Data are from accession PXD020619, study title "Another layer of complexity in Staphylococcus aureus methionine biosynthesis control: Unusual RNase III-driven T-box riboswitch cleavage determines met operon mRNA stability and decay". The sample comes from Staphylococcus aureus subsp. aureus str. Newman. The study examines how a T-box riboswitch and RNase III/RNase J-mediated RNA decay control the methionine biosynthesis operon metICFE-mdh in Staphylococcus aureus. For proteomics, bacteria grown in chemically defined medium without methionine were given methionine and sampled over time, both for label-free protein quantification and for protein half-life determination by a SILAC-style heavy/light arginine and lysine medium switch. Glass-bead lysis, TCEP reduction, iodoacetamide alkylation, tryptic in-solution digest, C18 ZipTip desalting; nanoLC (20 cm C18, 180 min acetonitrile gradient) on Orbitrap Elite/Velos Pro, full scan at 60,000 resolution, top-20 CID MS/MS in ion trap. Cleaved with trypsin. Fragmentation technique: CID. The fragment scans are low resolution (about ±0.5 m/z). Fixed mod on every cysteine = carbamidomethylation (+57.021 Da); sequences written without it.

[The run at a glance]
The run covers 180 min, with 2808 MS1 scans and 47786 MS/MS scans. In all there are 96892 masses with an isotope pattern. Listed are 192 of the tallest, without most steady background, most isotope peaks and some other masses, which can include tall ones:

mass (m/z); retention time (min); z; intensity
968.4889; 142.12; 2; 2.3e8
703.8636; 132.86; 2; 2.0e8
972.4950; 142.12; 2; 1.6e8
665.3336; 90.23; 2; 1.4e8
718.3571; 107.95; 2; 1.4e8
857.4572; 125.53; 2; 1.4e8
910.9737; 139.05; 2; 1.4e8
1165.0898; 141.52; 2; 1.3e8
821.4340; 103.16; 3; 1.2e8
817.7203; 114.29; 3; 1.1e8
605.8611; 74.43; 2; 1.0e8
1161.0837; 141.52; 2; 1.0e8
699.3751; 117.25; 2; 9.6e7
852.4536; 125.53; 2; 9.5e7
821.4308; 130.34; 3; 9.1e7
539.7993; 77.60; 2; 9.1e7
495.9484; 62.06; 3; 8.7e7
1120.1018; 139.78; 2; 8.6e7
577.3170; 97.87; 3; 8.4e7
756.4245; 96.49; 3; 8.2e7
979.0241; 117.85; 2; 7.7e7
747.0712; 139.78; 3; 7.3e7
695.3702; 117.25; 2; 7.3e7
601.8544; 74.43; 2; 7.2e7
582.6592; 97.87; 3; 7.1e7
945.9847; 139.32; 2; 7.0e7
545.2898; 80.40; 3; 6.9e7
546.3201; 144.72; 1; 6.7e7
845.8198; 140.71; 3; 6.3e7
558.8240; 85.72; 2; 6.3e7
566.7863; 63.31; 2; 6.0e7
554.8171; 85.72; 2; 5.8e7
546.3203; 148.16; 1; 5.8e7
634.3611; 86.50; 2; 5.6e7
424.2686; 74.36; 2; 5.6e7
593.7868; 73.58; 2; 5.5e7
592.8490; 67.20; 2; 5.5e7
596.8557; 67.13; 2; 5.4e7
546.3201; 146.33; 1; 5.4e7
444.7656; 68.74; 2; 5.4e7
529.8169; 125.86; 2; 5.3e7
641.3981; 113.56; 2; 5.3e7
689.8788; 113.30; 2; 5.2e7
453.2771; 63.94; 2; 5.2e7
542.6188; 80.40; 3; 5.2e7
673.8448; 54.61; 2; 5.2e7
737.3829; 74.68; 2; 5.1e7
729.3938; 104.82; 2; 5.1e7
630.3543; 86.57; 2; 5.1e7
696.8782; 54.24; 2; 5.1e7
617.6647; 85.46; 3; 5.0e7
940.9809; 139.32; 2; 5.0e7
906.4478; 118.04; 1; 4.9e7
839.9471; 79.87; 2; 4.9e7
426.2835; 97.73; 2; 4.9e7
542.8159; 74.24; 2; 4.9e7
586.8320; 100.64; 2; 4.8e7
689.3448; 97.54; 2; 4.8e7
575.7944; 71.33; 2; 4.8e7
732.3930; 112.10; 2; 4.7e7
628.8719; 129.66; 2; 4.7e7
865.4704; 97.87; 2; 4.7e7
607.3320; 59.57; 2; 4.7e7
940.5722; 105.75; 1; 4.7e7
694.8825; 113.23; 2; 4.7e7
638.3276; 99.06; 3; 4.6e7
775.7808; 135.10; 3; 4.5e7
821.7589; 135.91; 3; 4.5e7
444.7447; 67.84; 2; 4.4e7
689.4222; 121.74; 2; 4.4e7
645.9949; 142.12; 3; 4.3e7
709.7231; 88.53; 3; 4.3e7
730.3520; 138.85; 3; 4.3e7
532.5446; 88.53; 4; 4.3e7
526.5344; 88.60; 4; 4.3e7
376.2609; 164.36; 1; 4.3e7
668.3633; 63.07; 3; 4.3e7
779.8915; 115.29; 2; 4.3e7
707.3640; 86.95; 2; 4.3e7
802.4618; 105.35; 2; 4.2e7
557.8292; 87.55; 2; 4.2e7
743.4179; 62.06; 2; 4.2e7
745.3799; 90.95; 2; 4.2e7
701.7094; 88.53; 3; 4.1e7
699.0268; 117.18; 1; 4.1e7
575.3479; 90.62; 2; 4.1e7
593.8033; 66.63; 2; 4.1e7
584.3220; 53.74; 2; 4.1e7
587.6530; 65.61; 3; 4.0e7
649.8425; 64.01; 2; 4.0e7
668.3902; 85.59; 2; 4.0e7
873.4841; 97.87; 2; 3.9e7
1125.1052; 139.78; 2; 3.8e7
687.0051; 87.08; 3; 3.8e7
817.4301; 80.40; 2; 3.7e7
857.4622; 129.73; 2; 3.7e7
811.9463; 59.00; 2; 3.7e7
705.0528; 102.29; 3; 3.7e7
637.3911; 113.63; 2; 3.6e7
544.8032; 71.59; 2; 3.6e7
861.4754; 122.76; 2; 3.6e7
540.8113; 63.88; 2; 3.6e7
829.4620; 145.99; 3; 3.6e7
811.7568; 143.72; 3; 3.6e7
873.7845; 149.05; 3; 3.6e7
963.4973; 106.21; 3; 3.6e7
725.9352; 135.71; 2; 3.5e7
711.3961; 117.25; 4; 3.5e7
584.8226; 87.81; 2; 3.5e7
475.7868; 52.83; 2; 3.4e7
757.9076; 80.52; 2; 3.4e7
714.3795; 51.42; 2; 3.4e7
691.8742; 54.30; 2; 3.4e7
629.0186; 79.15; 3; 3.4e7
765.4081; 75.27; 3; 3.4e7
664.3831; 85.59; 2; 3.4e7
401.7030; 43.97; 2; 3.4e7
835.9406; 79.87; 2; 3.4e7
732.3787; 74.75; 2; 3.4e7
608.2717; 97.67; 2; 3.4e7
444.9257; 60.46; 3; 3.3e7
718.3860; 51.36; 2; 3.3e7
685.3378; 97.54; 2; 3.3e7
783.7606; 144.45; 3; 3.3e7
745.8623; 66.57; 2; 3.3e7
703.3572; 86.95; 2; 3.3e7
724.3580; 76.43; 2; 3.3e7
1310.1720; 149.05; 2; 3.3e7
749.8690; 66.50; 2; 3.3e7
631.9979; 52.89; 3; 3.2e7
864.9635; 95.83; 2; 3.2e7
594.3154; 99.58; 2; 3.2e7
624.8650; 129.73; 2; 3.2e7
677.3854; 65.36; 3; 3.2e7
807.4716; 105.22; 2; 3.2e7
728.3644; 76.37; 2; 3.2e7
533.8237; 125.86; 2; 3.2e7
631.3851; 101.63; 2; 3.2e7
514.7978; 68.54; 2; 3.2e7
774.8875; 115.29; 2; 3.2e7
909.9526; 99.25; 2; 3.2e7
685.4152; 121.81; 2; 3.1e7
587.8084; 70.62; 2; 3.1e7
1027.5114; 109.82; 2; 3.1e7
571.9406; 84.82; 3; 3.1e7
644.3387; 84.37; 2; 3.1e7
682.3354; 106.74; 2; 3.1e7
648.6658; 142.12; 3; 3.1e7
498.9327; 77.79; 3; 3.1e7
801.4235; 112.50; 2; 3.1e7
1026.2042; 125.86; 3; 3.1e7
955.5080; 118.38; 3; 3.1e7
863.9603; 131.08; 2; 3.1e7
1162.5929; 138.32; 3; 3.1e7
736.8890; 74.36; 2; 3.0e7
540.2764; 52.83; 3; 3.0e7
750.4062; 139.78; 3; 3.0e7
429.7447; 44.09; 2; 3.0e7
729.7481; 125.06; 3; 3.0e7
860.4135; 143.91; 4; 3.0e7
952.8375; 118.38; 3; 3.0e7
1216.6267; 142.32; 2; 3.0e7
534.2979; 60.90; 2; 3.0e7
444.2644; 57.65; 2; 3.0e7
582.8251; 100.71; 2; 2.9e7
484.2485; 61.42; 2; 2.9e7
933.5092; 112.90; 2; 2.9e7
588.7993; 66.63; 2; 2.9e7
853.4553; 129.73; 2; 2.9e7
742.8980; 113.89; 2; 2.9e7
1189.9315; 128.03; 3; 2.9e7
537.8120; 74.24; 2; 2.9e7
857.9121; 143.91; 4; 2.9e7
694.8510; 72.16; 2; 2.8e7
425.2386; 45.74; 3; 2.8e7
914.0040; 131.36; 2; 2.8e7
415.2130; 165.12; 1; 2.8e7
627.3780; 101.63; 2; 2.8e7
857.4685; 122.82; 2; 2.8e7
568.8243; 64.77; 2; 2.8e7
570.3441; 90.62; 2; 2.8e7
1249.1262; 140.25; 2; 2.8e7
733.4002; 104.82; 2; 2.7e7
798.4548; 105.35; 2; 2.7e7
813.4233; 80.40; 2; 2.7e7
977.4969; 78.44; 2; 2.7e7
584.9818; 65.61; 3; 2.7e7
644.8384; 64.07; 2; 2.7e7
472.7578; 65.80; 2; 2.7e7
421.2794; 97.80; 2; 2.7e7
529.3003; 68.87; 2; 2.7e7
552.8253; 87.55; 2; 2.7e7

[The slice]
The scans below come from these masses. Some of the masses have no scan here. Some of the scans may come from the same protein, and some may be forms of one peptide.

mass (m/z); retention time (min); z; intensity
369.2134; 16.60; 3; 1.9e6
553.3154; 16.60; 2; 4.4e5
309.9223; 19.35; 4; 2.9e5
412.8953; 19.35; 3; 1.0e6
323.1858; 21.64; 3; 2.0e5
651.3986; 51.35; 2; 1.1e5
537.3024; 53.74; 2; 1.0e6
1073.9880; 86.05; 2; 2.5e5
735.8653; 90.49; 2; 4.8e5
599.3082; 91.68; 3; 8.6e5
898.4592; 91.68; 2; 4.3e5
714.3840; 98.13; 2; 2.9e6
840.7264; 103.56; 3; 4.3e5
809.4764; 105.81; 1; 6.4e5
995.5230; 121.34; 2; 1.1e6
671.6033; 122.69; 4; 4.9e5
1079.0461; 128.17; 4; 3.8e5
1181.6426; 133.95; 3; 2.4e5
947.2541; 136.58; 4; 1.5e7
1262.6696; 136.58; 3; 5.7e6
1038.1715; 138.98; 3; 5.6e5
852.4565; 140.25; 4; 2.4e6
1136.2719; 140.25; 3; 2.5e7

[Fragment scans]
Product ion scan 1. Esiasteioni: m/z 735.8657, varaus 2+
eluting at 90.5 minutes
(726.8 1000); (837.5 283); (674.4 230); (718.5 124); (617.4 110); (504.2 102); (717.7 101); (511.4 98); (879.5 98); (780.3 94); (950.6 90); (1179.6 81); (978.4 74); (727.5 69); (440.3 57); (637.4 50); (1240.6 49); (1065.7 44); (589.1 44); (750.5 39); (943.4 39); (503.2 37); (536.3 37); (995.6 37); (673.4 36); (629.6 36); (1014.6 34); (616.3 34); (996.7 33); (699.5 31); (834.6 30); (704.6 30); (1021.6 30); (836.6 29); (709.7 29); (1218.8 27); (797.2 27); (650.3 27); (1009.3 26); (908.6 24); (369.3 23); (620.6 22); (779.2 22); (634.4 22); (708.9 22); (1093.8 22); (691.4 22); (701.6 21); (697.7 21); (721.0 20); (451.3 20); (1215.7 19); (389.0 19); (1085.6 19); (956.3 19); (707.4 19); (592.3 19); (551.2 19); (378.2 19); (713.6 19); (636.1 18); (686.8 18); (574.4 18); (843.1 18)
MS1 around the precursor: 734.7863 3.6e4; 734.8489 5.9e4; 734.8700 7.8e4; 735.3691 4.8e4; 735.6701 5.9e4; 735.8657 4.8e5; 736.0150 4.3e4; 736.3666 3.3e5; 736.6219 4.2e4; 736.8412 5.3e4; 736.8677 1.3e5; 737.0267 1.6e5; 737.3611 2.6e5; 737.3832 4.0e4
Peptide call: QYNDLYYAALAR[Label:13C(6)15N(4)] - 99%
Protein: DNA topoisomerase 3 (topB, Q99S17)
Interpreted peaks:
(726.8 1000) "precursor-H2O^2"; (837.5 283) "y7"; (674.4 230) "y6"; (718.5 124) "none"; (617.4 110) "b5-NH3"; (504.2 102) "b4-NH3"; (717.7 101) "none"; (511.4 98) "y5"; (879.5 98) "none"; (780.3 94) "b6-NH3"; (950.6 90) "y8"; (1179.6 81) "y10"; (978.4 74) "none"; (727.5 69) "none"; (440.3 57) "y4"; (637.4 50) "none"; (1240.6 49) "none"; (1065.7 44) "y9"; (589.1 44) "none"; (750.5 39) "none"; (943.4 39) "b7-NH3"; (503.2 37) "b4-H2O"; (536.3 37) "none"; (995.6 37) "none"; (673.4 36) "none"; (629.6 36) "none"; (1014.6 34) "b8-NH3"; (616.3 34) "b5-H2O"; (996.7 33) "none"; (699.5 31) "none"; (834.6 30) "none"; (704.6 30) "none"; (1021.6 30) "none"; (836.6 29) "none"; (709.7 29) "none"; (1218.8 27) "none"; (797.2 27) "none"; (650.3 27) "none"; (1009.3 26) "none"; (908.6 24) "none"; (369.3 23) "y3"; (620.6 22) "none"; (779.2 22) "none"; (634.4 22) "b5"; (708.9 22) "none"; (1093.8 22) "none"; (691.4 22) "none"; (701.6 21) "none"; (697.7 21) "none"; (721.0 20) "none"; (451.3 20) "none"; (1215.7 19) "none"; (389.0 19) "none"; (1085.6 19) "none"; (956.3 19) "none"; (707.4 19) "none"; (592.3 19) "none"; (551.2 19) "none"; (378.2 19) "a3"; (713.6 19) "none"; (636.1 18) "none"; (686.8 18) "none"; (574.4 18) "none"; (843.1 18) "none"

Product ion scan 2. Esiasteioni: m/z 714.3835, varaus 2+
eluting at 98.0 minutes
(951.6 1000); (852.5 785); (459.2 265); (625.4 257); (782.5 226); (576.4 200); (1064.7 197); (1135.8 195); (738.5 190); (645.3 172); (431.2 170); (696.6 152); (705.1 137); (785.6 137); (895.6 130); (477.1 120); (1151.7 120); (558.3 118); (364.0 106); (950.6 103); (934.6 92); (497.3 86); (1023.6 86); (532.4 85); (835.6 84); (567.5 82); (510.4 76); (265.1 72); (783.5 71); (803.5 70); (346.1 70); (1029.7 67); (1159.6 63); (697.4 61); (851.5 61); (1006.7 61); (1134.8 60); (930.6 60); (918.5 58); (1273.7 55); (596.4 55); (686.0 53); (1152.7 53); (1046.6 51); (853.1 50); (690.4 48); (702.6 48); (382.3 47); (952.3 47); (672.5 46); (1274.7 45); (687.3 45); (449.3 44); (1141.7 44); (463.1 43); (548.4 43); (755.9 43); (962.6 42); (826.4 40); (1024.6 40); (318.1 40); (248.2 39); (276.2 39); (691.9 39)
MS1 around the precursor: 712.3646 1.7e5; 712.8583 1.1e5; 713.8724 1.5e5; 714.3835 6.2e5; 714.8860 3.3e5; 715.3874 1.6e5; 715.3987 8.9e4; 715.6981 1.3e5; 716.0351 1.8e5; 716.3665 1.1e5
Peptide call: EYAIVNLDQLNK[Label:13C(6)15N(2)] - 99%
Protein: Large ribosomal subunit protein uL15 (rplO, A6QJ73)
Interpreted peaks:
(951.6 1000) "y8"; (852.5 785) "y7"; (459.2 265) "b4-H2O"; (625.4 257) "y5"; (782.5 226) "none"; (576.4 200) "b5"; (1064.7 197) "y9"; (1135.8 195) "y10"; (738.5 190) "y6"; (645.3 172) "none"; (431.2 170) "none"; (696.6 152) "none"; (705.1 137) "none"; (785.6 137) "none"; (895.6 130) "none"; (477.1 120) "none"; (1151.7 120) "none"; (558.3 118) "b5-H2O"; (364.0 106) "none"; (950.6 103) "none"; (934.6 92) "y8-NH3"; (497.3 86) "none"; (1023.6 86) "none"; (532.4 85) "none"; (835.6 84) "y7-NH3"; (567.5 82) "none"; (510.4 76) "y4"; (265.1 72) "a2"; (783.5 71) "none"; (803.5 70) "b7"; (346.1 70) "b3-H2O"; (1029.7 67) "b9-NH3"; (1159.6 63) "b10"; (697.4 61) "none"; (851.5 61) "none"; (1006.7 61) "none"; (1134.8 60) "none"; (930.6 60) "none"; (918.5 58) "b8"; (1273.7 55) "b11"; (596.4 55) "none"; (686.0 53) "none"; (1152.7 53) "none"; (1046.6 51) "none"; (853.1 50) "none"; (690.4 48) "b6"; (702.6 48) "none"; (382.3 47) "y3"; (952.3 47) "none"; (672.5 46) "b6-H2O"; (1274.7 45) "b11 M+1"; (687.3 45) "none"; (449.3 44) "a4"; (1141.7 44) "b10-H2O"; (463.1 43) "none"; (548.4 43) "a5"; (755.9 43) "none"; (962.6 42) "none"; (826.4 40) "none"; (1024.6 40) "none"; (318.1 40) "none"; (248.2 39) "none"; (276.2 39) "none"; (691.9 39) "none"

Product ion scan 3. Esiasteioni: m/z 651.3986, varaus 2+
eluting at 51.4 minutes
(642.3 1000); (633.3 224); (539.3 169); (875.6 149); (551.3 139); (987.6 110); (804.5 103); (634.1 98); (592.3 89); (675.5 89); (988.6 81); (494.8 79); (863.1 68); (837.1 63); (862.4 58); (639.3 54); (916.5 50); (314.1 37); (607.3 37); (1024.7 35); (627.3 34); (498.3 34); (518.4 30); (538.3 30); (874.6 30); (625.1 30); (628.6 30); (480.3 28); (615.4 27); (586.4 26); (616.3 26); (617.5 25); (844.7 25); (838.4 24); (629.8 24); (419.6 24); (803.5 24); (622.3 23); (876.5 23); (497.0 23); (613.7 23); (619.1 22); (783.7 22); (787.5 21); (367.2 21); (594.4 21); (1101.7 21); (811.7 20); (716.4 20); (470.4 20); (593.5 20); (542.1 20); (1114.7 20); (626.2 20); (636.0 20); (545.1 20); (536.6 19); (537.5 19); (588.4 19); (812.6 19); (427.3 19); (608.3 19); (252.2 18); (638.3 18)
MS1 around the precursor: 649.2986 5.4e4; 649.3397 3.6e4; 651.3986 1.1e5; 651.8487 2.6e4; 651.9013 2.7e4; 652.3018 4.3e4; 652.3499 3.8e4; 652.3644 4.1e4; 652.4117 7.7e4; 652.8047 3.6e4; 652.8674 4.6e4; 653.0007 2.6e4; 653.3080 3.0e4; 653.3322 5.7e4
Peptide call: SLILAEK[Label:13C(6)15N(2)]PSVAR[Label:13C(6)15N(4)] - 99%
Protein: DNA topoisomerase 3 (topB, Q99S17)
Interpreted peaks:
(642.3 1000) "precursor-H2O^2"; (633.3 224) "none"; (539.3 169) "y5"; (875.6 149) "y8"; (551.3 139) "y10^2"; (987.6 110) "none"; (804.5 103) "y7"; (634.1 98) "none"; (592.3 89) "none"; (675.5 89) "y6"; (988.6 81) "y9"; (494.8 79) "none"; (863.1 68) "none"; (837.1 63) "none"; (862.4 58) "none"; (639.3 54) "none"; (916.5 50) "none"; (314.1 37) "b3"; (607.3 37) "none"; (1024.7 35) "none"; (627.3 34) "b6"; (498.3 34) "b5"; (518.4 30) "none"; (538.3 30) "none"; (874.6 30) "none"; (625.1 30) "none"; (628.6 30) "none"; (480.3 28) "b5-H2O"; (615.4 27) "none"; (586.4 26) "none"; (616.3 26) "none"; (617.5 25) "none"; (844.7 25) "none"; (838.4 24) "none"; (629.8 24) "none"; (419.6 24) "none"; (803.5 24) "none"; (622.3 23) "none"; (876.5 23) "y8 M+1"; (497.0 23) "none"; (613.7 23) "none"; (619.1 22) "none"; (783.7 22) "none"; (787.5 21) "y7-NH3"; (367.2 21) "none"; (594.4 21) "none"; (1101.7 21) "y10"; (811.7 20) "none"; (716.4 20) "none"; (470.4 20) "a5"; (593.5 20) "none"; (542.1 20) "none"; (1114.7 20) "none"; (626.2 20) "none"; (636.0 20) "none"; (545.1 20) "none"; (536.6 19) "none"; (537.5 19) "none"; (588.4 19) "none"; (812.6 19) "none"; (427.3 19) "b4"; (608.3 19) "none"; (252.2 18) "none"; (638.3 18) "none"

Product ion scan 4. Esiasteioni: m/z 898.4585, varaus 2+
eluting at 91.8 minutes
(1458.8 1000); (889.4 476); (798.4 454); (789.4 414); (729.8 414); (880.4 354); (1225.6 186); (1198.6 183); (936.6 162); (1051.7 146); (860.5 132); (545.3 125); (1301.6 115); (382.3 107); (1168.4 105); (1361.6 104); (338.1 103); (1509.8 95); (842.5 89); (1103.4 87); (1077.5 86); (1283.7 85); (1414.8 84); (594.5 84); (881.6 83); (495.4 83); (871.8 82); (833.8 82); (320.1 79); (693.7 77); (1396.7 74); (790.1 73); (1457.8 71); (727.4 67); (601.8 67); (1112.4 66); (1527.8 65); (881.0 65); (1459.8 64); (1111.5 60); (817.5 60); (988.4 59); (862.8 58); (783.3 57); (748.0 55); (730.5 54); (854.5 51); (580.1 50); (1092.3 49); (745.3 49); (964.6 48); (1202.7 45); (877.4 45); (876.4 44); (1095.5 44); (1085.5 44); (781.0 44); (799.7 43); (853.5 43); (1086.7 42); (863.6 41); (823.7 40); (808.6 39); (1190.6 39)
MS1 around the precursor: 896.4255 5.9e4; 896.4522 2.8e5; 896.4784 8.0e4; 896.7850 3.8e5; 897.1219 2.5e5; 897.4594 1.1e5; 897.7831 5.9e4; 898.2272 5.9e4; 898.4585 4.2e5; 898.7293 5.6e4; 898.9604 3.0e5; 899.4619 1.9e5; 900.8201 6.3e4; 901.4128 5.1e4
Peptide call: EAHPYFDQDVVIIGGK[Label:13C(6)15N(2)] - 99%
Protein: Pyridine nucleotide-disulphide oxidoreductase (NWMN_1388, A0A0H3K8L5)
Interpreted peaks:
(1458.8 1000) "y13"; (889.4 476) "precursor-H2O^2"; (798.4 454) "y14^2"; (789.4 414) "y14-H2O^2"; (729.8 414) "y13^2"; (880.4 354) "none"; (1225.6 186) "none"; (1198.6 183) "y11"; (936.6 162) "y9"; (1051.7 146) "y10"; (860.5 132) "b7"; (545.3 125) "none"; (1301.6 115) "b11"; (382.3 107) "y4"; (1168.4 105) "none"; (1361.6 104) "y12"; (338.1 103) "b3"; (1509.8 95) "b13-H2O"; (842.5 89) "b7-H2O"; (1103.4 87) "b9"; (1077.5 86) "none"; (1283.7 85) "b11-H2O"; (1414.8 84) "b12"; (594.5 84) "y6"; (881.6 83) "none"; (495.4 83) "y5"; (871.8 82) "none"; (833.8 82) "none"; (320.1 79) "b3-H2O"; (693.7 77) "y7"; (1396.7 74) "b12-H2O"; (790.1 73) "none"; (1457.8 71) "none"; (727.4 67) "b6-H2O"; (601.8 67) "b10^2"; (1112.4 66) "none"; (1527.8 65) "b13"; (881.0 65) "none"; (1459.8 64) "y13 M+1"; (1111.5 60) "none"; (817.5 60) "none"; (988.4 59) "b8"; (862.8 58) "none"; (783.3 57) "none"; (748.0 55) "none"; (730.5 54) "none"; (854.5 51) "none"; (580.1 50) "none"; (1092.3 49) "none"; (745.3 49) "b6"; (964.6 48) "none"; (1202.7 45) "b10"; (877.4 45) "none"; (876.4 44) "none"; (1095.5 44) "none"; (1085.5 44) "b9-H2O"; (781.0 44) "none"; (799.7 43) "none"; (853.5 43) "none"; (1086.7 42) "none"; (863.6 41) "none"; (823.7 40) "none"; (808.6 39) "y8"; (1190.6 39) "none"

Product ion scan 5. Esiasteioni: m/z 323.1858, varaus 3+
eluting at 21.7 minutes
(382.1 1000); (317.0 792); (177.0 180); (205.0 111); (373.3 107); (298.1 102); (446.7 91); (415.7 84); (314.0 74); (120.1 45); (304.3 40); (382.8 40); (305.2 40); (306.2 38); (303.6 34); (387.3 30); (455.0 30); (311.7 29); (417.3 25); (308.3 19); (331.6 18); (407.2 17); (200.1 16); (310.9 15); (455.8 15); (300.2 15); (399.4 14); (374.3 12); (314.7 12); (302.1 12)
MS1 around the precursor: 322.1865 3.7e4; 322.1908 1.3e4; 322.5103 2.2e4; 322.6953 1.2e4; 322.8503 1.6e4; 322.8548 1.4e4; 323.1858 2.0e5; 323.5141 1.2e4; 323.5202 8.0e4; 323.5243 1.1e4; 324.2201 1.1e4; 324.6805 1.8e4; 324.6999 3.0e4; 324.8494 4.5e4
Peptide call: GFTNINR[Label:13C(6)15N(4)]K[Label:13C(6)15N(2)] - 95%
Protein: Large ribosomal subunit protein uL15 (rplO, A6QJ73)
Interpreted peaks:
(382.1 1000) "y6^2"; (317.0 792) "precursor-H2O^3"; (177.0 180) "a2"; (205.0 111) "b2"; (373.3 107) "y6-H2O^2"; (298.1 102) "none"; (446.7 91) "y7-H2O^2"; (415.7 84) "none"; (314.0 74) "none"; (120.1 45) "imm. F"; (304.3 40) "none"; (382.8 40) "none"; (305.2 40) "none"; (306.2 38) "none"; (303.6 34) "none"; (387.3 30) "none"; (455.0 30) "none"; (311.7 29) "none"; (417.3 25) "y3-H2O"; (308.3 19) "none"; (331.6 18) "none"; (407.2 17) "none"; (200.1 16) "none"; (310.9 15) "none"; (455.8 15) "none"; (300.2 15) "none"; (399.4 14) "none"; (374.3 12) "none"; (314.7 12) "none"; (302.1 12) "none"

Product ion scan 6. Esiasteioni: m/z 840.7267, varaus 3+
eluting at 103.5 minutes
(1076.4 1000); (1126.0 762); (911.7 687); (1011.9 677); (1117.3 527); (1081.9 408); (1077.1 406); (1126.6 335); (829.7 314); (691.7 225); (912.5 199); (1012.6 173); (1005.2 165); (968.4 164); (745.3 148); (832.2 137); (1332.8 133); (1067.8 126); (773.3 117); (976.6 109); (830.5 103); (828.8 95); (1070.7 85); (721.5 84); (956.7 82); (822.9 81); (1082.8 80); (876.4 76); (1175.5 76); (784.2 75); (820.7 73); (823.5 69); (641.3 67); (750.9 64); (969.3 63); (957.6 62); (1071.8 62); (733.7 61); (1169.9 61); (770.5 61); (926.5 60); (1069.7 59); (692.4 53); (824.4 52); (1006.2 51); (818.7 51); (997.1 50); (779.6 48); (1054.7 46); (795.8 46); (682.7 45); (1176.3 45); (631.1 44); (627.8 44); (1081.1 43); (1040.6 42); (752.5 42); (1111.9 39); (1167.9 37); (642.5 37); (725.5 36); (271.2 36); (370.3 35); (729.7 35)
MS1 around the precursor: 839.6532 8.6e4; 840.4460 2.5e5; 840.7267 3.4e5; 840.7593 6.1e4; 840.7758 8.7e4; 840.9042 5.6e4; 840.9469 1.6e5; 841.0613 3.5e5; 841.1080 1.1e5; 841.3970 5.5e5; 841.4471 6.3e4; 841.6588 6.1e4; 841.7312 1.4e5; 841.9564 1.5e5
Peptide call: GNVVESIYNYPTHQTFFSSSDK - 90%
Protein: Pyridine nucleotide-disulphide oxidoreductase (NWMN_1388, A0A0H3K8L5)
Interpreted peaks:
(1076.4 1000) "y18^2"; (1126.0 762) "y19^2"; (911.7 687) "y15^2"; (1011.9 677) "y17^2"; (1117.3 527) "none"; (1081.9 408) "none"; (1077.1 406) "none"; (1126.6 335) "none"; (829.7 314) "y14^2"; (691.7 225) "y12^2"; (912.5 199) "none"; (1012.6 173) "none"; (1005.2 165) "none"; (968.4 164) "y16^2"; (745.3 148) "none"; (832.2 137) "none"; (1332.8 133) "none"; (1067.8 126) "none"; (773.3 117) "y13^2"; (976.6 109) "b9"; (830.5 103) "none"; (828.8 95) "none"; (1070.7 85) "none"; (721.5 84) "none"; (956.7 82) "none"; (822.9 81) "none"; (1082.8 80) "none"; (876.4 76) "none"; (1175.5 76) "none"; (784.2 75) "none"; (820.7 73) "none"; (823.5 69) "none"; (641.3 67) "none"; (750.9 64) "none"; (969.3 63) "none"; (957.6 62) "none"; (1071.8 62) "none"; (733.7 61) "none"; (1169.9 61) "none"; (770.5 61) "none"; (926.5 60) "none"; (1069.7 59) "none"; (692.4 53) "none"; (824.4 52) "none"; (1006.2 51) "none"; (818.7 51) "none"; (997.1 50) "none"; (779.6 48) "none"; (1054.7 46) "none"; (795.8 46) "none"; (682.7 45) "none"; (1176.3 45) "none"; (631.1 44) "none"; (627.8 44) "none"; (1081.1 43) "none"; (1040.6 42) "none"; (752.5 42) "none"; (1111.9 39) "none"; (1167.9 37) "none"; (642.5 37) "none"; (725.5 36) "none"; (271.2 36) "b3"; (370.3 35) "b4"; (729.7 35) "none"

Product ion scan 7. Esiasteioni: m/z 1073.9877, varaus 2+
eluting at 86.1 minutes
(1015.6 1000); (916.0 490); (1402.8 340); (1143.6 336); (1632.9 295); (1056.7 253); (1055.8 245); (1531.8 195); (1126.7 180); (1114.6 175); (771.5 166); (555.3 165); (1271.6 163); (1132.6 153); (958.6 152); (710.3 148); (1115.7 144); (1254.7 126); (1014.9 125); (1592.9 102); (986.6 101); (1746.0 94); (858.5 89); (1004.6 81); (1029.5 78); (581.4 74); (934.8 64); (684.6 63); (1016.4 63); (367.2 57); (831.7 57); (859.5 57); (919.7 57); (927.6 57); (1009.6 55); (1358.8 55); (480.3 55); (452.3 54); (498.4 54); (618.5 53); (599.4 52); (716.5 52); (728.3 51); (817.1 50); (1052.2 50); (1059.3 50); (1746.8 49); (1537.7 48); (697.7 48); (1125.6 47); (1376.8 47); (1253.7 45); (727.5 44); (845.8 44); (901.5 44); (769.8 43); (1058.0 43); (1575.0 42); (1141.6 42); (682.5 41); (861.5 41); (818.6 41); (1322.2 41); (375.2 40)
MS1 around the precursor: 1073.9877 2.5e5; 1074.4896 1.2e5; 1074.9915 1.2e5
Peptide call: QGESITEMQQPFSEGDEVK[Label:13C(6)15N(2)] - 99%
Protein: DNA topoisomerase 3 (topB, Q99S17)
Interpreted peaks:
(1015.6 1000) "y9"; (916.0 490) "none"; (1402.8 340) "y12"; (1143.6 336) "y10"; (1632.9 295) "y14"; (1056.7 253) "none"; (1055.8 245) "none"; (1531.8 195) "y13"; (1126.7 180) "y10-NH3"; (1114.6 175) "b10-H2O"; (771.5 166) "y7"; (555.3 165) "y5"; (1271.6 163) "y11"; (1132.6 153) "b10"; (958.6 152) "none"; (710.3 148) "none"; (1115.7 144) "b10-H2O M+1"; (1254.7 126) "y11-NH3"; (1014.9 125) "none"; (1592.9 102) "b14"; (986.6 101) "b9-H2O"; (1746.0 94) "y15"; (858.5 89) "b8-H2O"; (1004.6 81) "b9"; (1029.5 78) "none"; (581.4 74) "none"; (934.8 64) "none"; (684.6 63) "y6"; (1016.4 63) "y9 M+1"; (367.2 57) "none"; (831.7 57) "none"; (859.5 57) "none"; (919.7 57) "none"; (927.6 57) "none"; (1009.6 55) "none"; (1358.8 55) "b12-H2O"; (480.3 55) "y4-H2O"; (452.3 54) "none"; (498.4 54) "none"; (618.5 53) "none"; (599.4 52) "b6-NH3"; (716.5 52) "none"; (728.3 51) "b7-NH3"; (817.1 50) "y14^2"; (1052.2 50) "none"; (1059.3 50) "none"; (1746.8 49) "none"; (1537.7 48) "none"; (697.7 48) "none"; (1125.6 47) "y10-H2O"; (1376.8 47) "b12"; (1253.7 45) "y11-H2O"; (727.5 44) "b7-H2O"; (845.8 44) "none"; (901.5 44) "y8-NH3"; (769.8 43) "none"; (1058.0 43) "none"; (1575.0 42) "none"; (1141.6 42) "none"; (682.5 41) "none"; (861.5 41) "none"; (818.6 41) "none"; (1322.2 41) "none"; (375.2 40) "none"

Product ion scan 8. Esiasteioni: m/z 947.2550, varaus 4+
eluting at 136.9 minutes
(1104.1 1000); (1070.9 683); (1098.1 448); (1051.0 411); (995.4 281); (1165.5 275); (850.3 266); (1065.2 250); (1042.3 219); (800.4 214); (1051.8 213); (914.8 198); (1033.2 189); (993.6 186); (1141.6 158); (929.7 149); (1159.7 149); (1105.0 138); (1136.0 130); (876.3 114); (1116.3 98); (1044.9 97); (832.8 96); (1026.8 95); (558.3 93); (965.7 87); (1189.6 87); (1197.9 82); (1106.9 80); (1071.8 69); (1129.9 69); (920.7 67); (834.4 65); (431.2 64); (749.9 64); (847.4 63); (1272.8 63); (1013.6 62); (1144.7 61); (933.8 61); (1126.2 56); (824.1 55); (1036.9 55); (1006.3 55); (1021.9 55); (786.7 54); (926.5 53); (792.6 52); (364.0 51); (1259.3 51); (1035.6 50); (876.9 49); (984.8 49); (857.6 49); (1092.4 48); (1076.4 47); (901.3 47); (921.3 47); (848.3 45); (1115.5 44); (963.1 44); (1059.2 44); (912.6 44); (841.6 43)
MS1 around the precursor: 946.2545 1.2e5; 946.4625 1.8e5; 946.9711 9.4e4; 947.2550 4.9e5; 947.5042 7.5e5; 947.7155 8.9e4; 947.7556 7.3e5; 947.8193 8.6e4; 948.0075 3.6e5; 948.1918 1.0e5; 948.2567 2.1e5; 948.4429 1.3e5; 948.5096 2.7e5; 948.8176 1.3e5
Peptide call: EYAIVNLDQLNK[Label:13C(6)15N(2)]FEDGTEVTPALLVESGVVK[Label:13C(6)15N(2)]NEK[Label:13C(6)15N(2)] - 99%
Protein: Large ribosomal subunit protein uL15 (rplO, A6QJ73)
Interpreted peaks:
(1104.1 1000) "y30^3"; (1070.9 683) "y29^3"; (1098.1 448) "y30-H2O^3"; (1051.0 411) "y20^2"; (995.4 281) "y27^3"; (1165.5 275) "y32^3"; (850.3 266) "y16^2"; (1065.2 250) "none"; (1042.3 219) "y20-H2O^2"; (800.4 214) "none"; (1051.8 213) "none"; (914.8 198) "y17^2"; (1033.2 189) "y28^3"; (993.6 186) "y19^2"; (1141.6 158) "b10-H2O"; (929.7 149) "b16^2"; (1159.7 149) "b10"; (1105.0 138) "none"; (1136.0 130) "none"; (876.3 114) "none"; (1116.3 98) "none"; (1044.9 97) "b18^2"; (832.8 96) "none"; (1026.8 95) "none"; (558.3 93) "b5-H2O"; (965.7 87) "none"; (1189.6 87) "y22^2"; (1197.9 82) "none"; (1106.9 80) "none"; (1071.8 69) "none"; (1129.9 69) "none"; (920.7 67) "none"; (834.4 65) "none"; (431.2 64) "none"; (749.9 64) "none"; (847.4 63) "none"; (1272.8 63) "none"; (1013.6 62) "none"; (1144.7 61) "b20^2"; (933.8 61) "none"; (1126.2 56) "none"; (824.1 55) "none"; (1036.9 55) "none"; (1006.3 55) "none"; (1021.9 55) "none"; (786.7 54) "none"; (926.5 53) "none"; (792.6 52) "none"; (364.0 51) "none"; (1259.3 51) "none"; (1035.6 50) "none"; (876.9 49) "none"; (984.8 49) "none"; (857.6 49) "none"; (1092.4 48) "none"; (1076.4 47) "none"; (901.3 47) "none"; (921.3 47) "none"; (848.3 45) "none"; (1115.5 44) "none"; (963.1 44) "none"; (1059.2 44) "none"; (912.6 44) "none"; (841.6 43) "none"

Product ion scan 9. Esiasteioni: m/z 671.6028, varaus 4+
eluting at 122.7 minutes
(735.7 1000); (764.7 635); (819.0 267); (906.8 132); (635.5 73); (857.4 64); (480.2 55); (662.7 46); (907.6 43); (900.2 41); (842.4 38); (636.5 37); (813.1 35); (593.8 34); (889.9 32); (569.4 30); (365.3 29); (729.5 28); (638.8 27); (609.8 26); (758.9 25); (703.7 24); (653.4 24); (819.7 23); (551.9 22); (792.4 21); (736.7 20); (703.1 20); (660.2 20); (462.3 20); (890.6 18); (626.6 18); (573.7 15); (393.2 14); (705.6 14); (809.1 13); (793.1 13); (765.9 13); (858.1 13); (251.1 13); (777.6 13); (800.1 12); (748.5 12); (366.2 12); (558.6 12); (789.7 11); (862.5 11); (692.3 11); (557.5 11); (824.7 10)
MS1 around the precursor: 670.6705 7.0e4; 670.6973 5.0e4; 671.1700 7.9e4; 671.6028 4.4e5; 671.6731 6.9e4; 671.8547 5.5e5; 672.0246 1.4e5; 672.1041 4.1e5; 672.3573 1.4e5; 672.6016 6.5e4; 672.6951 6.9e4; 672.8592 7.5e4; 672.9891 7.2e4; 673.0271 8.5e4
Peptide call: GGDYSPSIKPWILPNFTALVNHEK - 99%
Protein: Pyridine nucleotide-disulphide oxidoreductase (NWMN_1388, A0A0H3K8L5)
Interpreted peaks:
(735.7 1000) "y19^3"; (764.7 635) "y20^3"; (819.0 267) "y21^3"; (906.8 132) "none"; (635.5 73) "y11^2"; (857.4 64) "none"; (480.2 55) "b5"; (662.7 46) "none"; (907.6 43) "none"; (900.2 41) "none"; (842.4 38) "none"; (636.5 37) "none"; (813.1 35) "none"; (593.8 34) "none"; (889.9 32) "y15^2"; (569.4 30) "none"; (365.3 29) "none"; (729.5 28) "none"; (638.8 27) "none"; (609.8 26) "none"; (758.9 25) "none"; (703.7 24) "none"; (653.4 24) "none"; (819.7 23) "none"; (551.9 22) "none"; (792.4 21) "y7-H2O"; (736.7 20) "none"; (703.1 20) "none"; (660.2 20) "none"; (462.3 20) "none"; (890.6 18) "none"; (626.6 18) "none"; (573.7 15) "none"; (393.2 14) "none"; (705.6 14) "none"; (809.1 13) "none"; (793.1 13) "none"; (765.9 13) "none"; (858.1 13) "none"; (251.1 13) "none"; (777.6 13) "none"; (800.1 12) "none"; (748.5 12) "none"; (366.2 12) "none"; (558.6 12) "none"; (789.7 11) "none"; (862.5 11) "none"; (692.3 11) "none"; (557.5 11) "none"; (824.7 10) "none"

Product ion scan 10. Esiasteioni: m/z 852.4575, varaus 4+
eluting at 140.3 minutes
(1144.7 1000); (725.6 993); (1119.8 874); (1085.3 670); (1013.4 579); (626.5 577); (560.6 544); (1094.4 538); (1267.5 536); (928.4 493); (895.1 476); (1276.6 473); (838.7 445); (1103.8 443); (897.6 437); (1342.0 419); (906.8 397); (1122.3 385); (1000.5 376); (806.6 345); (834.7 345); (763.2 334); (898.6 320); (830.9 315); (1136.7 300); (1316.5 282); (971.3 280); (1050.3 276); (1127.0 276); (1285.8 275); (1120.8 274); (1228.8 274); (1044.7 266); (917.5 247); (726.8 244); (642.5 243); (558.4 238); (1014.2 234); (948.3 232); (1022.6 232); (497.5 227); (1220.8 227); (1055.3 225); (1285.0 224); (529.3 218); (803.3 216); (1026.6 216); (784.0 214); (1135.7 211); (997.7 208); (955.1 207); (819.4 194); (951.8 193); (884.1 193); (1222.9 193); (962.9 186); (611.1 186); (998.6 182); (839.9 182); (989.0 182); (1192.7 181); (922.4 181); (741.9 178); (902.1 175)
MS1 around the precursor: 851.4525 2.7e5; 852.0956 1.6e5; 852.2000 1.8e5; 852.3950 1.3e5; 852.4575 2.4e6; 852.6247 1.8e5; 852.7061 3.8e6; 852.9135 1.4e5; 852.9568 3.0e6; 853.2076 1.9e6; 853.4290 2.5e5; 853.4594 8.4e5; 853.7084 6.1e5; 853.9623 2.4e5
Relative to scan 8, the neutral mass is about 379.19 Da lighter. Recurring here: that scan's b18^2 and b20^2. Moved by the same mass, divided by the ion's charge: scan 8's y28^3 to 906.8 (y25^3 here).
Peptide call: EYAIVNLDQLNK[Label:13C(6)15N(2)]FEDGTEVTPALLVESGVVK[Label:13C(6)15N(2)] - 90%
Protein: Large ribosomal subunit protein uL15 (rplO, A6QJ73)
Interpreted peaks:
(1144.7 1000) "b20^2"; (725.6 993) "y7"; (1119.8 874) "y11"; (1085.3 670) "none"; (1013.4 579) "none"; (626.5 577) "y6"; (560.6 544) "y11^2"; (1094.4 538) "b19^2"; (1267.5 536) "none"; (928.4 493) "none"; (895.1 476) "none"; (1276.6 473) "none"; (838.7 445) "y8"; (1103.8 443) "none"; (897.6 437) "none"; (1342.0 419) "b24^2"; (906.8 397) "y25^3"; (1122.3 385) "none"; (1000.5 376) "none"; (806.6 345) "none"; (834.7 345) "none"; (763.2 334) "none"; (898.6 320) "none"; (830.9 315) "y23^3"; (1136.7 300) "none"; (1316.5 282) "none"; (971.3 280) "none"; (1050.3 276) "none"; (1127.0 276) "none"; (1285.8 275) "none"; (1120.8 274) "y11 M+1"; (1228.8 274) "b22^2"; (1044.7 266) "b18^2"; (917.5 247) "none"; (726.8 244) "none"; (642.5 243) "none"; (558.4 238) "b5-H2O"; (1014.2 234) "none"; (948.3 232) "none"; (1022.6 232) "y10"; (497.5 227) "y5"; (1220.8 227) "y12"; (1055.3 225) "none"; (1285.0 224) "none"; (529.3 218) "none"; (803.3 216) "none"; (1026.6 216) "none"; (784.0 214) "none"; (1135.7 211) "b20-H2O^2"; (997.7 208) "none"; (955.1 207) "none"; (819.4 194) "none"; (951.8 193) "y9"; (884.1 193) "none"; (1222.9 193) "none"; (962.9 186) "none"; (611.1 186) "y12^2"; (998.6 182) "none"; (839.9 182) "none"; (989.0 182) "none"; (1192.7 181) "none"; (922.4 181) "none"; (741.9 178) "none"; (902.1 175) "none"

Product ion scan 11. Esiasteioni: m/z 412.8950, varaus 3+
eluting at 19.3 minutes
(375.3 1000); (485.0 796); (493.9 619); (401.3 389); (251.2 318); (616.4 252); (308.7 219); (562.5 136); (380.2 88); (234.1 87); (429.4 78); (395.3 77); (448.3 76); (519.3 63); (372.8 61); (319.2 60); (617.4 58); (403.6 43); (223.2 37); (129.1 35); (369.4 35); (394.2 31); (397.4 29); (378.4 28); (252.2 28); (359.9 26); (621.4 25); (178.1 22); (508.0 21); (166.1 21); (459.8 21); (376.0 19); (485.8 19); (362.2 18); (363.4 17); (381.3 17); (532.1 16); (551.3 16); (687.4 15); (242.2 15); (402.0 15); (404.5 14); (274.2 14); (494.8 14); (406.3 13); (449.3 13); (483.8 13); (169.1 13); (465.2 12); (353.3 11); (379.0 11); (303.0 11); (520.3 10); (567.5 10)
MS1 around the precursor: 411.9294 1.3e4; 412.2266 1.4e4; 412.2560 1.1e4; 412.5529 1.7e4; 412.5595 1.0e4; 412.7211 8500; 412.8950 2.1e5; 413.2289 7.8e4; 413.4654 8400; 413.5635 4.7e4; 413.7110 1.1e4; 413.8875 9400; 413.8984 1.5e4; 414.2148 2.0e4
Peptide call: LHELKPAEGSR - 99%
Protein: Large ribosomal subunit protein uL15 (rplO, A6QJ73)
Interpreted peaks:
(375.3 1000) "y10^3"; (485.0 796) "y9-H2O^2"; (493.9 619) "y9^2"; (401.3 389) "none"; (251.2 318) "b2"; (616.4 252) "y6"; (308.7 219) "y6^2"; (562.5 136) "y10^2"; (380.2 88) "b3"; (234.1 87) "b2-NH3 or b6-H2O^3"; (429.4 78) "y8^2"; (395.3 77) "b7^2"; (448.3 76) "y4"; (519.3 63) "y5"; (372.8 61) "y7^2"; (319.2 60) "y3"; (617.4 58) "y6 M+1"; (403.6 43) "none"; (223.2 37) "a2"; (129.1 35) "none"; (369.4 35) "none"; (394.2 31) "none"; (397.4 29) "none"; (378.4 28) "none"; (252.2 28) "none"; (359.9 26) "b6^2"; (621.4 25) "b5"; (178.1 22) "none"; (508.0 21) "none"; (166.1 21) "none"; (459.8 21) "b8^2"; (376.0 19) "none"; (485.8 19) "none"; (362.2 18) "none"; (363.4 17) "none"; (381.3 17) "b3 M+1"; (532.1 16) "none"; (551.3 16) "none"; (687.4 15) "none"; (242.2 15) "none"; (402.0 15) "none"; (404.5 14) "none"; (274.2 14) "none"; (494.8 14) "none"; (406.3 13) "none"; (449.3 13) "y4 M+1"; (483.8 13) "none"; (169.1 13) "none"; (465.2 12) "none"; (353.3 11) "none"; (379.0 11) "none"; (303.0 11) "none"; (520.3 10) "y5 M+1"; (567.5 10) "none"

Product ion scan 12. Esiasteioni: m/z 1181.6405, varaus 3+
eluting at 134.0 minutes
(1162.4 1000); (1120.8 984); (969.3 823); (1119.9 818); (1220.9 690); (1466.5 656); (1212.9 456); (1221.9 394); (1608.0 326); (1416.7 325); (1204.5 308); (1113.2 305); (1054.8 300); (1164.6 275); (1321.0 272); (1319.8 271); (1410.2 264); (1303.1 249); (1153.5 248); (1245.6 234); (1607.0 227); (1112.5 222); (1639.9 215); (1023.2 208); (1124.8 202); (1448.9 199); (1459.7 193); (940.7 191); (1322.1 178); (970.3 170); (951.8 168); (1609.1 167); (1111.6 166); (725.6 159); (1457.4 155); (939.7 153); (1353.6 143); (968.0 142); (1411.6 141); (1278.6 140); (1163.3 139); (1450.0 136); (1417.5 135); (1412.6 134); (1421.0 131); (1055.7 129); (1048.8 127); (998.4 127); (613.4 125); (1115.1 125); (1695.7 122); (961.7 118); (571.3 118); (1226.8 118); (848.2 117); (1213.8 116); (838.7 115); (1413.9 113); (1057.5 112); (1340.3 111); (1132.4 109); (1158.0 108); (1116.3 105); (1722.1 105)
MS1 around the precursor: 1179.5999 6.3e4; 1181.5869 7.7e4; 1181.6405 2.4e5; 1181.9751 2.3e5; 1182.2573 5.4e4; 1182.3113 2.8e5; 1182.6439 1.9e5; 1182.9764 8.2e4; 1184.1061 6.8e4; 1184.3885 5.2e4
Compared with scan 10, the neutral mass is about 136.10 Da heavier. The peaks in common include scan 10's y7, y8, y9, y11 and y12. Moved by the same mass, divided by the ion's charge: scan 10's b19^2 to 1162.4 (b20^2 here), b20^2 to 1212.9 (b21^2 here), b24^2 to 1410.2 (b25^2 here).
Peptide call: K[Label:13C(6)15N(2)]EYAIVNLDQLNK[Label:13C(6)15N(2)]FEDGTEVTPALLVESGVVK[Label:13C(6)15N(2)] - 99%
Protein: Large ribosomal subunit protein uL15 (rplO, A6QJ73)
Interpreted peaks:
(1162.4 1000) "b20^2"; (1120.8 984) "none"; (969.3 823) "b16^2"; (1119.9 818) "y11"; (1220.9 690) "y12"; (1466.5 656) "none"; (1212.9 456) "b21^2"; (1221.9 394) "y12 M+1"; (1608.0 326) "none"; (1416.7 325) "y26^2"; (1204.5 308) "none"; (1113.2 305) "none"; (1054.8 300) "b9"; (1164.6 275) "none"; (1321.0 272) "y13 M+1"; (1319.8 271) "y13"; (1410.2 264) "b25^2"; (1303.1 249) "y24^2"; (1153.5 248) "none"; (1245.6 234) "y23^2"; (1607.0 227) "y16"; (1112.5 222) "none"; (1639.9 215) "y30^2"; (1023.2 208) "none"; (1124.8 202) "y21^2"; (1448.9 199) "y14"; (1459.7 193) "b26^2"; (940.7 191) "b25^3"; (1322.1 178) "none"; (970.3 170) "none"; (951.8 168) "y9"; (1609.1 167) "none"; (1111.6 166) "none"; (725.6 159) "y7"; (1457.4 155) "none"; (939.7 153) "b8"; (1353.6 143) "b24^2"; (968.0 142) "none"; (1411.6 141) "none"; (1278.6 140) "none"; (1163.3 139) "none"; (1450.0 136) "y14 M+1"; (1417.5 135) "none"; (1412.6 134) "none"; (1421.0 131) "none"; (1055.7 129) "b9 M+1"; (1048.8 127) "none"; (998.4 127) "none"; (613.4 125) "b5"; (1115.1 125) "none"; (1695.7 122) "none"; (961.7 118) "none"; (571.3 118) "none"; (1226.8 118) "none"; (848.2 117) "none"; (1213.8 116) "none"; (838.7 115) "y8"; (1413.9 113) "none"; (1057.5 112) "none"; (1340.3 111) "none"; (1132.4 109) "none"; (1158.0 108) "none"; (1116.3 105) "none"; (1722.1 105) "y17"

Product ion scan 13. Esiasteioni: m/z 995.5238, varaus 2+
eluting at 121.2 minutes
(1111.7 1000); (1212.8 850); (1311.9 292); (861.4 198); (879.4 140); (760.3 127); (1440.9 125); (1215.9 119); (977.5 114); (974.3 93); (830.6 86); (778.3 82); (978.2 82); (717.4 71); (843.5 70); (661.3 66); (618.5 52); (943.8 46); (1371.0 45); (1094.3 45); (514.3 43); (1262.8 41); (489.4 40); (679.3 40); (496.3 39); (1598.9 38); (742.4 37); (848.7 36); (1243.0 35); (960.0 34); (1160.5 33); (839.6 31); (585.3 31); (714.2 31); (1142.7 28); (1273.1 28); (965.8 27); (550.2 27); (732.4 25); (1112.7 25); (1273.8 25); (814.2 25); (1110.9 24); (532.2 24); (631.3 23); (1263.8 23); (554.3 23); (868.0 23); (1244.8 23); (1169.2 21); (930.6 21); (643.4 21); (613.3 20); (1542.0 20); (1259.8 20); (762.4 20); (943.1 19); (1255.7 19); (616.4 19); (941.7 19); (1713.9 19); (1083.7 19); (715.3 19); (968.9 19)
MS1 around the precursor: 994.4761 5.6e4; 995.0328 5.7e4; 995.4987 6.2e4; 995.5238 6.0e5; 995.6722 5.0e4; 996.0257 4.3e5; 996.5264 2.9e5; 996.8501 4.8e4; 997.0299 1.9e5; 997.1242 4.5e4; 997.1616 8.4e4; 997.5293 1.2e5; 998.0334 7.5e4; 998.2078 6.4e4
Peptide call: FEDGTEVTPALLVESGVVK - 99%
Protein: Large ribosomal subunit protein uL15 (rplO, A6QJ73)
Interpreted peaks:
(1111.7 1000) "y11"; (1212.8 850) "y12"; (1311.9 292) "y13"; (861.4 198) "b8-H2O"; (879.4 140) "b8"; (760.3 127) "b7-H2O"; (1440.9 125) "y14"; (1215.9 119) "none"; (977.5 114) "none"; (974.3 93) "none"; (830.6 86) "y8"; (778.3 82) "b7"; (978.2 82) "none"; (717.4 71) "y7"; (843.5 70) "none"; (661.3 66) "b6-H2O"; (618.5 52) "y6"; (943.8 46) "y9"; (1371.0 45) "none"; (1094.3 45) "none"; (514.3 43) "none"; (1262.8 41) "none"; (489.4 40) "y5"; (679.3 40) "b6"; (496.3 39) "none"; (1598.9 38) "y16"; (742.4 37) "none"; (848.7 36) "none"; (1243.0 35) "none"; (960.0 34) "none"; (1160.5 33) "b11"; (839.6 31) "none"; (585.3 31) "none"; (714.2 31) "none"; (1142.7 28) "b11-H2O"; (1273.1 28) "none"; (965.8 27) "none"; (550.2 27) "b5"; (732.4 25) "none"; (1112.7 25) "y11 M+1"; (1273.8 25) "b12"; (814.2 25) "none"; (1110.9 24) "none"; (532.2 24) "b5-H2O"; (631.3 23) "none"; (1263.8 23) "none"; (554.3 23) "none"; (868.0 23) "none"; (1244.8 23) "none"; (1169.2 21) "none"; (930.6 21) "none"; (643.4 21) "none"; (613.3 20) "none"; (1542.0 20) "none"; (1259.8 20) "none"; (762.4 20) "none"; (943.1 19) "none"; (1255.7 19) "b12-H2O"; (616.4 19) "none"; (941.7 19) "none"; (1713.9 19) "y17"; (1083.7 19) "none"; (715.3 19) "none"; (968.9 19) "none"

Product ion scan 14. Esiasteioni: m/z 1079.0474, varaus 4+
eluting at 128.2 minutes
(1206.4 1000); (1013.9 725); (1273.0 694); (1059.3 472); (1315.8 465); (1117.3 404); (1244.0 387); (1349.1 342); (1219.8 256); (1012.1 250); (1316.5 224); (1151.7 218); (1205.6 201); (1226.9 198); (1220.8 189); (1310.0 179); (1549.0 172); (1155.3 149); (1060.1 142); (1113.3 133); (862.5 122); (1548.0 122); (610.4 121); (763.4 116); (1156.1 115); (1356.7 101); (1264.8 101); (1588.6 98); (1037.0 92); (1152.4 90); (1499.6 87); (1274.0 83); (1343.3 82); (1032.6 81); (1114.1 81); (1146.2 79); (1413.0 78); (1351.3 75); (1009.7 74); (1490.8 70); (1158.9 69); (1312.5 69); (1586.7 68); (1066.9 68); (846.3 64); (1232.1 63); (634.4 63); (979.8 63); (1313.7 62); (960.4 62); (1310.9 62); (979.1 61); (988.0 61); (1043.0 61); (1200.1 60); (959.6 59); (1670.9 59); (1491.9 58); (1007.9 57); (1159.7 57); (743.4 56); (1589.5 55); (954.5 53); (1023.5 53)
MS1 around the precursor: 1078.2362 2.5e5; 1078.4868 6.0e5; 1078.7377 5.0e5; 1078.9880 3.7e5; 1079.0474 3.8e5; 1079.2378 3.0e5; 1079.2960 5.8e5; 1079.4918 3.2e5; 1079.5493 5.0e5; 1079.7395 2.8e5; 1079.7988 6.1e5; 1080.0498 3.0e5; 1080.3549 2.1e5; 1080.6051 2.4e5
Peptide call: GNVVESIYNYPTHQTFFSSSDK[Label:13C(6)15N(2)]LSIGDVPFIVEESK[Label:13C(6)15N(2)]PR[Label:13C(6)15N(4)] - 90%
Protein: Pyridine nucleotide-disulphide oxidoreductase (NWMN_1388, A0A0H3K8L5)
Interpreted peaks:
(1206.4 1000) "none"; (1013.9 725) "none"; (1273.0 694) "none"; (1059.3 472) "y28^3"; (1315.8 465) "y34^3"; (1117.3 404) "none"; (1244.0 387) "none"; (1349.1 342) "none"; (1219.8 256) "y10"; (1012.1 250) "none"; (1316.5 224) "none"; (1151.7 218) "none"; (1205.6 201) "none"; (1226.9 198) "none"; (1220.8 189) "y10 M+1"; (1310.0 179) "none"; (1549.0 172) "none"; (1155.3 149) "none"; (1060.1 142) "none"; (1113.3 133) "none"; (862.5 122) "y7 or b8"; (1548.0 122) "b28^2"; (610.4 121) "y10^2"; (763.4 116) "y6"; (1156.1 115) "none"; (1356.7 101) "y24^2"; (1264.8 101) "none"; (1588.6 98) "none"; (1037.0 92) "none"; (1152.4 90) "none"; (1499.6 87) "none"; (1274.0 83) "none"; (1343.3 82) "none"; (1032.6 81) "b28^3"; (1114.1 81) "none"; (1146.2 79) "none"; (1413.0 78) "none"; (1351.3 75) "none"; (1009.7 74) "none"; (1490.8 70) "y13"; (1158.9 69) "y21^2"; (1312.5 69) "b23^2"; (1586.7 68) "none"; (1066.9 68) "none"; (846.3 64) "y15^2"; (1232.1 63) "y22^2"; (634.4 63) "y5"; (979.8 63) "none"; (1313.7 62) "none"; (960.4 62) "none"; (1310.9 62) "none"; (979.1 61) "none"; (988.0 61) "none"; (1043.0 61) "b18^2"; (1200.1 60) "none"; (959.6 59) "b9-NH3"; (1670.9 59) "none"; (1491.9 58) "y13 M+1"; (1007.9 57) "none"; (1159.7 57) "none"; (743.4 56) "none"; (1589.5 55) "none"; (954.5 53) "none"; (1023.5 53) "none"

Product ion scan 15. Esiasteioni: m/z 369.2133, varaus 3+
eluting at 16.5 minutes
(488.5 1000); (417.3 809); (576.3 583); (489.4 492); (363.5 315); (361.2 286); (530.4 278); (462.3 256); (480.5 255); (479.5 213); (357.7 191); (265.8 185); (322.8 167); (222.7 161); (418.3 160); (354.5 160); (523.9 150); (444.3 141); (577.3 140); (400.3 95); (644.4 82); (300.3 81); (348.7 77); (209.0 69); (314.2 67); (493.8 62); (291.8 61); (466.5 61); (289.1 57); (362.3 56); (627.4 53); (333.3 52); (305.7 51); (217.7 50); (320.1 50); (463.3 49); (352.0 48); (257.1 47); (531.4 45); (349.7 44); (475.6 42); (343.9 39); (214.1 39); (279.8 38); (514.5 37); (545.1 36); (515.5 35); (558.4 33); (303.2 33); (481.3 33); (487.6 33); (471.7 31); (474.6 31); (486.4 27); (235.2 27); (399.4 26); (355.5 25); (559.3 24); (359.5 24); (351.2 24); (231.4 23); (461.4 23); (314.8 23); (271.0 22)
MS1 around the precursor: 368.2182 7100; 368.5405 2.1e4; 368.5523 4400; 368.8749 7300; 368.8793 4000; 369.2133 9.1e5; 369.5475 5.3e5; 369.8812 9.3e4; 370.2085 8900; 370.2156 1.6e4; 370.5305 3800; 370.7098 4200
Peptide call: RGFTNINRK - 99%
Protein: Large ribosomal subunit protein uL15 (rplO, A6QJ73)
Interpreted peaks:
(488.5 1000) "none"; (417.3 809) "y3"; (576.3 583) "b5"; (489.4 492) "none"; (363.5 315) "precursor-H2O^3"; (361.2 286) "b3"; (530.4 278) "y4"; (462.3 256) "b4"; (480.5 255) "b8^2"; (479.5 213) "none"; (357.7 191) "none"; (265.8 185) "y4^2"; (322.8 167) "y5^2"; (222.7 161) "b4-H2O^2"; (418.3 160) "y3 M+1"; (354.5 160) "none"; (523.9 150) "none"; (444.3 141) "b4-H2O"; (577.3 140) "b5 M+1"; (400.3 95) "y3-NH3"; (644.4 82) "y5"; (300.3 81) "none"; (348.7 77) "none"; (209.0 69) "none"; (314.2 67) "none"; (493.8 62) "none"; (291.8 61) "none"; (466.5 61) "none"; (289.1 57) "none"; (362.3 56) "b3 M+1"; (627.4 53) "none"; (333.3 52) "none"; (305.7 51) "none"; (217.7 50) "none"; (320.1 50) "none"; (463.3 49) "b4 M+1"; (352.0 48) "none"; (257.1 47) "none"; (531.4 45) "y4 M+1"; (349.7 44) "none"; (475.6 42) "none"; (343.9 39) "none"; (214.1 39) "b2"; (279.8 38) "none"; (514.5 37) "none"; (545.1 36) "none"; (515.5 35) "none"; (558.4 33) "none"; (303.2 33) "y2"; (481.3 33) "none"; (487.6 33) "none"; (471.7 31) "none"; (474.6 31) "none"; (486.4 27) "none"; (235.2 27) "none"; (399.4 26) "none"; (355.5 25) "none"; (559.3 24) "none"; (359.5 24) "none"; (351.2 24) "none"; (231.4 23) "none"; (461.4 23) "none"; (314.8 23) "none"; (271.0 22) "none"

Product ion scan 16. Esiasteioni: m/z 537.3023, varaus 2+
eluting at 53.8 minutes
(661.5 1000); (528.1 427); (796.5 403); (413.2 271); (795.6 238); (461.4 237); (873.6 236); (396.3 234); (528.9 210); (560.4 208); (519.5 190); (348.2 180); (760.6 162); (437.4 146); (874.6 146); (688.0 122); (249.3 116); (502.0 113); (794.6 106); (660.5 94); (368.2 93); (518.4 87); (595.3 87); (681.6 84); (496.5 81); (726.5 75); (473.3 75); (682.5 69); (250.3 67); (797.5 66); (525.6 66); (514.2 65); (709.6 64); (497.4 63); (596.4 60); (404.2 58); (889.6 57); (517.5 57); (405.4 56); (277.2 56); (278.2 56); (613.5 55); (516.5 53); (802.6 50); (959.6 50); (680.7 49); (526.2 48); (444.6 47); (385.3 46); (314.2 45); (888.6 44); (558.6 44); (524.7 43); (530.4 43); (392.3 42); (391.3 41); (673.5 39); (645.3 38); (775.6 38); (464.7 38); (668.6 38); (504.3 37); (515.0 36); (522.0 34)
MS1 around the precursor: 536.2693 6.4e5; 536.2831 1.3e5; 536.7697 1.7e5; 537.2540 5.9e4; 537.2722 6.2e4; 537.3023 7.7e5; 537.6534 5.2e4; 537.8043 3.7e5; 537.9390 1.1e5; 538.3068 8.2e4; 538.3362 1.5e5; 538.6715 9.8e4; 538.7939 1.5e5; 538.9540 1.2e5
Peptide call: AGANVTVLYR[Label:13C(6)15N(4)] - 99%
Protein: Pyridine nucleotide-disulphide oxidoreductase (NWMN_1388, A0A0H3K8L5)
Interpreted peaks:
(661.5 1000) "y5"; (528.1 427) "precursor-H2O^2"; (796.5 403) "none"; (413.2 271) "b5"; (795.6 238) "none"; (461.4 237) "y3"; (873.6 236) "none"; (396.3 234) "b5-NH3"; (528.9 210) "none"; (560.4 208) "y4"; (519.5 190) "none"; (348.2 180) "y2"; (760.6 162) "y6"; (437.4 146) "none"; (874.6 146) "y7"; (688.0 122) "none"; (249.3 116) "none"; (502.0 113) "y9^2"; (794.6 106) "none"; (660.5 94) "none"; (368.2 93) "none"; (518.4 87) "none"; (595.3 87) "b7-H2O"; (681.6 84) "none"; (496.5 81) "none"; (726.5 75) "b8"; (473.3 75) "y8^2"; (682.5 69) "none"; (250.3 67) "none"; (797.5 66) "none"; (525.6 66) "none"; (514.2 65) "none"; (709.6 64) "b8-NH3"; (497.4 63) "none"; (596.4 60) "none"; (404.2 58) "none"; (889.6 57) "b9"; (517.5 57) "none"; (405.4 56) "none"; (277.2 56) "none"; (278.2 56) "none"; (613.5 55) "b7"; (516.5 53) "none"; (802.6 50) "none"; (959.6 50) "none"; (680.7 49) "none"; (526.2 48) "none"; (444.6 47) "none"; (385.3 46) "a5"; (314.2 45) "b4"; (888.6 44) "none"; (558.6 44) "none"; (524.7 43) "none"; (530.4 43) "none"; (392.3 42) "none"; (391.3 41) "none"; (673.5 39) "none"; (645.3 38) "none"; (775.6 38) "none"; (464.7 38) "none"; (668.6 38) "none"; (504.3 37) "none"; (515.0 36) "none"; (522.0 34) "none"

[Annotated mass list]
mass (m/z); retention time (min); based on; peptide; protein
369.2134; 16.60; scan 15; RGFTNINRK; rplO
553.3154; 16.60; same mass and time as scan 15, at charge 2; RGFTNINRK; rplO
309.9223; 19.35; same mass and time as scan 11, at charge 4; LHELKPAEGSR; rplO
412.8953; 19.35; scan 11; LHELKPAEGSR; rplO
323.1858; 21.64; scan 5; GFTNINR[Label:13C(6)15N(4)]K[Label:13C(6)15N(2)]; rplO
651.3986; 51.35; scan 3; SLILAEK[Label:13C(6)15N(2)]PSVAR[Label:13C(6)15N(4)]; topB
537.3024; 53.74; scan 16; AGANVTVLYR[Label:13C(6)15N(4)]; Pyridine nucleotide-disulphide oxidoreductase (A0A0H3K8L5)
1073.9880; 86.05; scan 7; QGESITEMQQPFSEGDEVK[Label:13C(6)15N(2)]; topB
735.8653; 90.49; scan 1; QYNDLYYAALAR[Label:13C(6)15N(4)]; topB
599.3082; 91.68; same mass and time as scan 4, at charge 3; EAHPYFDQDVVIIGGK[Label:13C(6)15N(2)]; Pyridine nucleotide-disulphide oxidoreductase (A0A0H3K8L5)
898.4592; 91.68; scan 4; EAHPYFDQDVVIIGGK[Label:13C(6)15N(2)]; Pyridine nucleotide-disulphide oxidoreductase (A0A0H3K8L5)
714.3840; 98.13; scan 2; EYAIVNLDQLNK[Label:13C(6)15N(2)]; rplO
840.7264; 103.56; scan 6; GNVVESIYNYPTHQTFFSSSDK; Pyridine nucleotide-disulphide oxidoreductase (A0A0H3K8L5)
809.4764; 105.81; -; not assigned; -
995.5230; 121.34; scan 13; FEDGTEVTPALLVESGVVK; rplO
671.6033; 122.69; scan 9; GGDYSPSIKPWILPNFTALVNHEK; Pyridine nucleotide-disulphide oxidoreductase (A0A0H3K8L5)
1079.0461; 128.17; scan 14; GNVVESIYNYPTHQTFFSSSDK[Label:13C(6)15N(2)]LSIGDVPFIVEESK[Label:13C(6)15N(2)]PR[Label:13C(6)15N(4)]; Pyridine nucleotide-disulphide oxidoreductase (A0A0H3K8L5)
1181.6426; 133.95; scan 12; K[Label:13C(6)15N(2)]EYAIVNLDQLNK[Label:13C(6)15N(2)]FEDGTEVTPALLVESGVVK[Label:13C(6)15N(2)]; rplO
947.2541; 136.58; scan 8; EYAIVNLDQLNK[Label:13C(6)15N(2)]FEDGTEVTPALLVESGVVK[Label:13C(6)15N(2)]NEK[Label:13C(6)15N(2)]; rplO
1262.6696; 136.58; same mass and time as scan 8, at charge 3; EYAIVNLDQLNK[Label:13C(6)15N(2)]FEDGTEVTPALLVESGVVK[Label:13C(6)15N(2)]NEK[Label:13C(6)15N(2)]; rplO
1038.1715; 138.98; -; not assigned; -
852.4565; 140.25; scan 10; EYAIVNLDQLNK[Label:13C(6)15N(2)]FEDGTEVTPALLVESGVVK[Label:13C(6)15N(2)]; rplO
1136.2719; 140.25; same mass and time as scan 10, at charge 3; EYAIVNLDQLNK[Label:13C(6)15N(2)]FEDGTEVTPALLVESGVVK[Label:13C(6)15N(2)]; rplO

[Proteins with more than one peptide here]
- Scans 1, 3 and 7: 3 peptides of DNA topoisomerase 3 (topB, Q99S17). These scans cover residues 3-14, 151-162 and 431-449 of its 711 residues.
- Scans 2, 5, 8, 10, 11, 12, 13 and 15: 8 peptides of Large ribosomal subunit protein uL15 (rplO, A6QJ73). These scans cover residues 3-13 and 64-106 of its 146 residues.
- Scans 4, 6, 9, 14 and 16: 5 peptides of Pyridine nucleotide-disulphide oxidoreductase (NWMN_1388, A0A0H3K8L5). These scans cover residues 35-72, 150-165 and 178-211 of its 328 residues.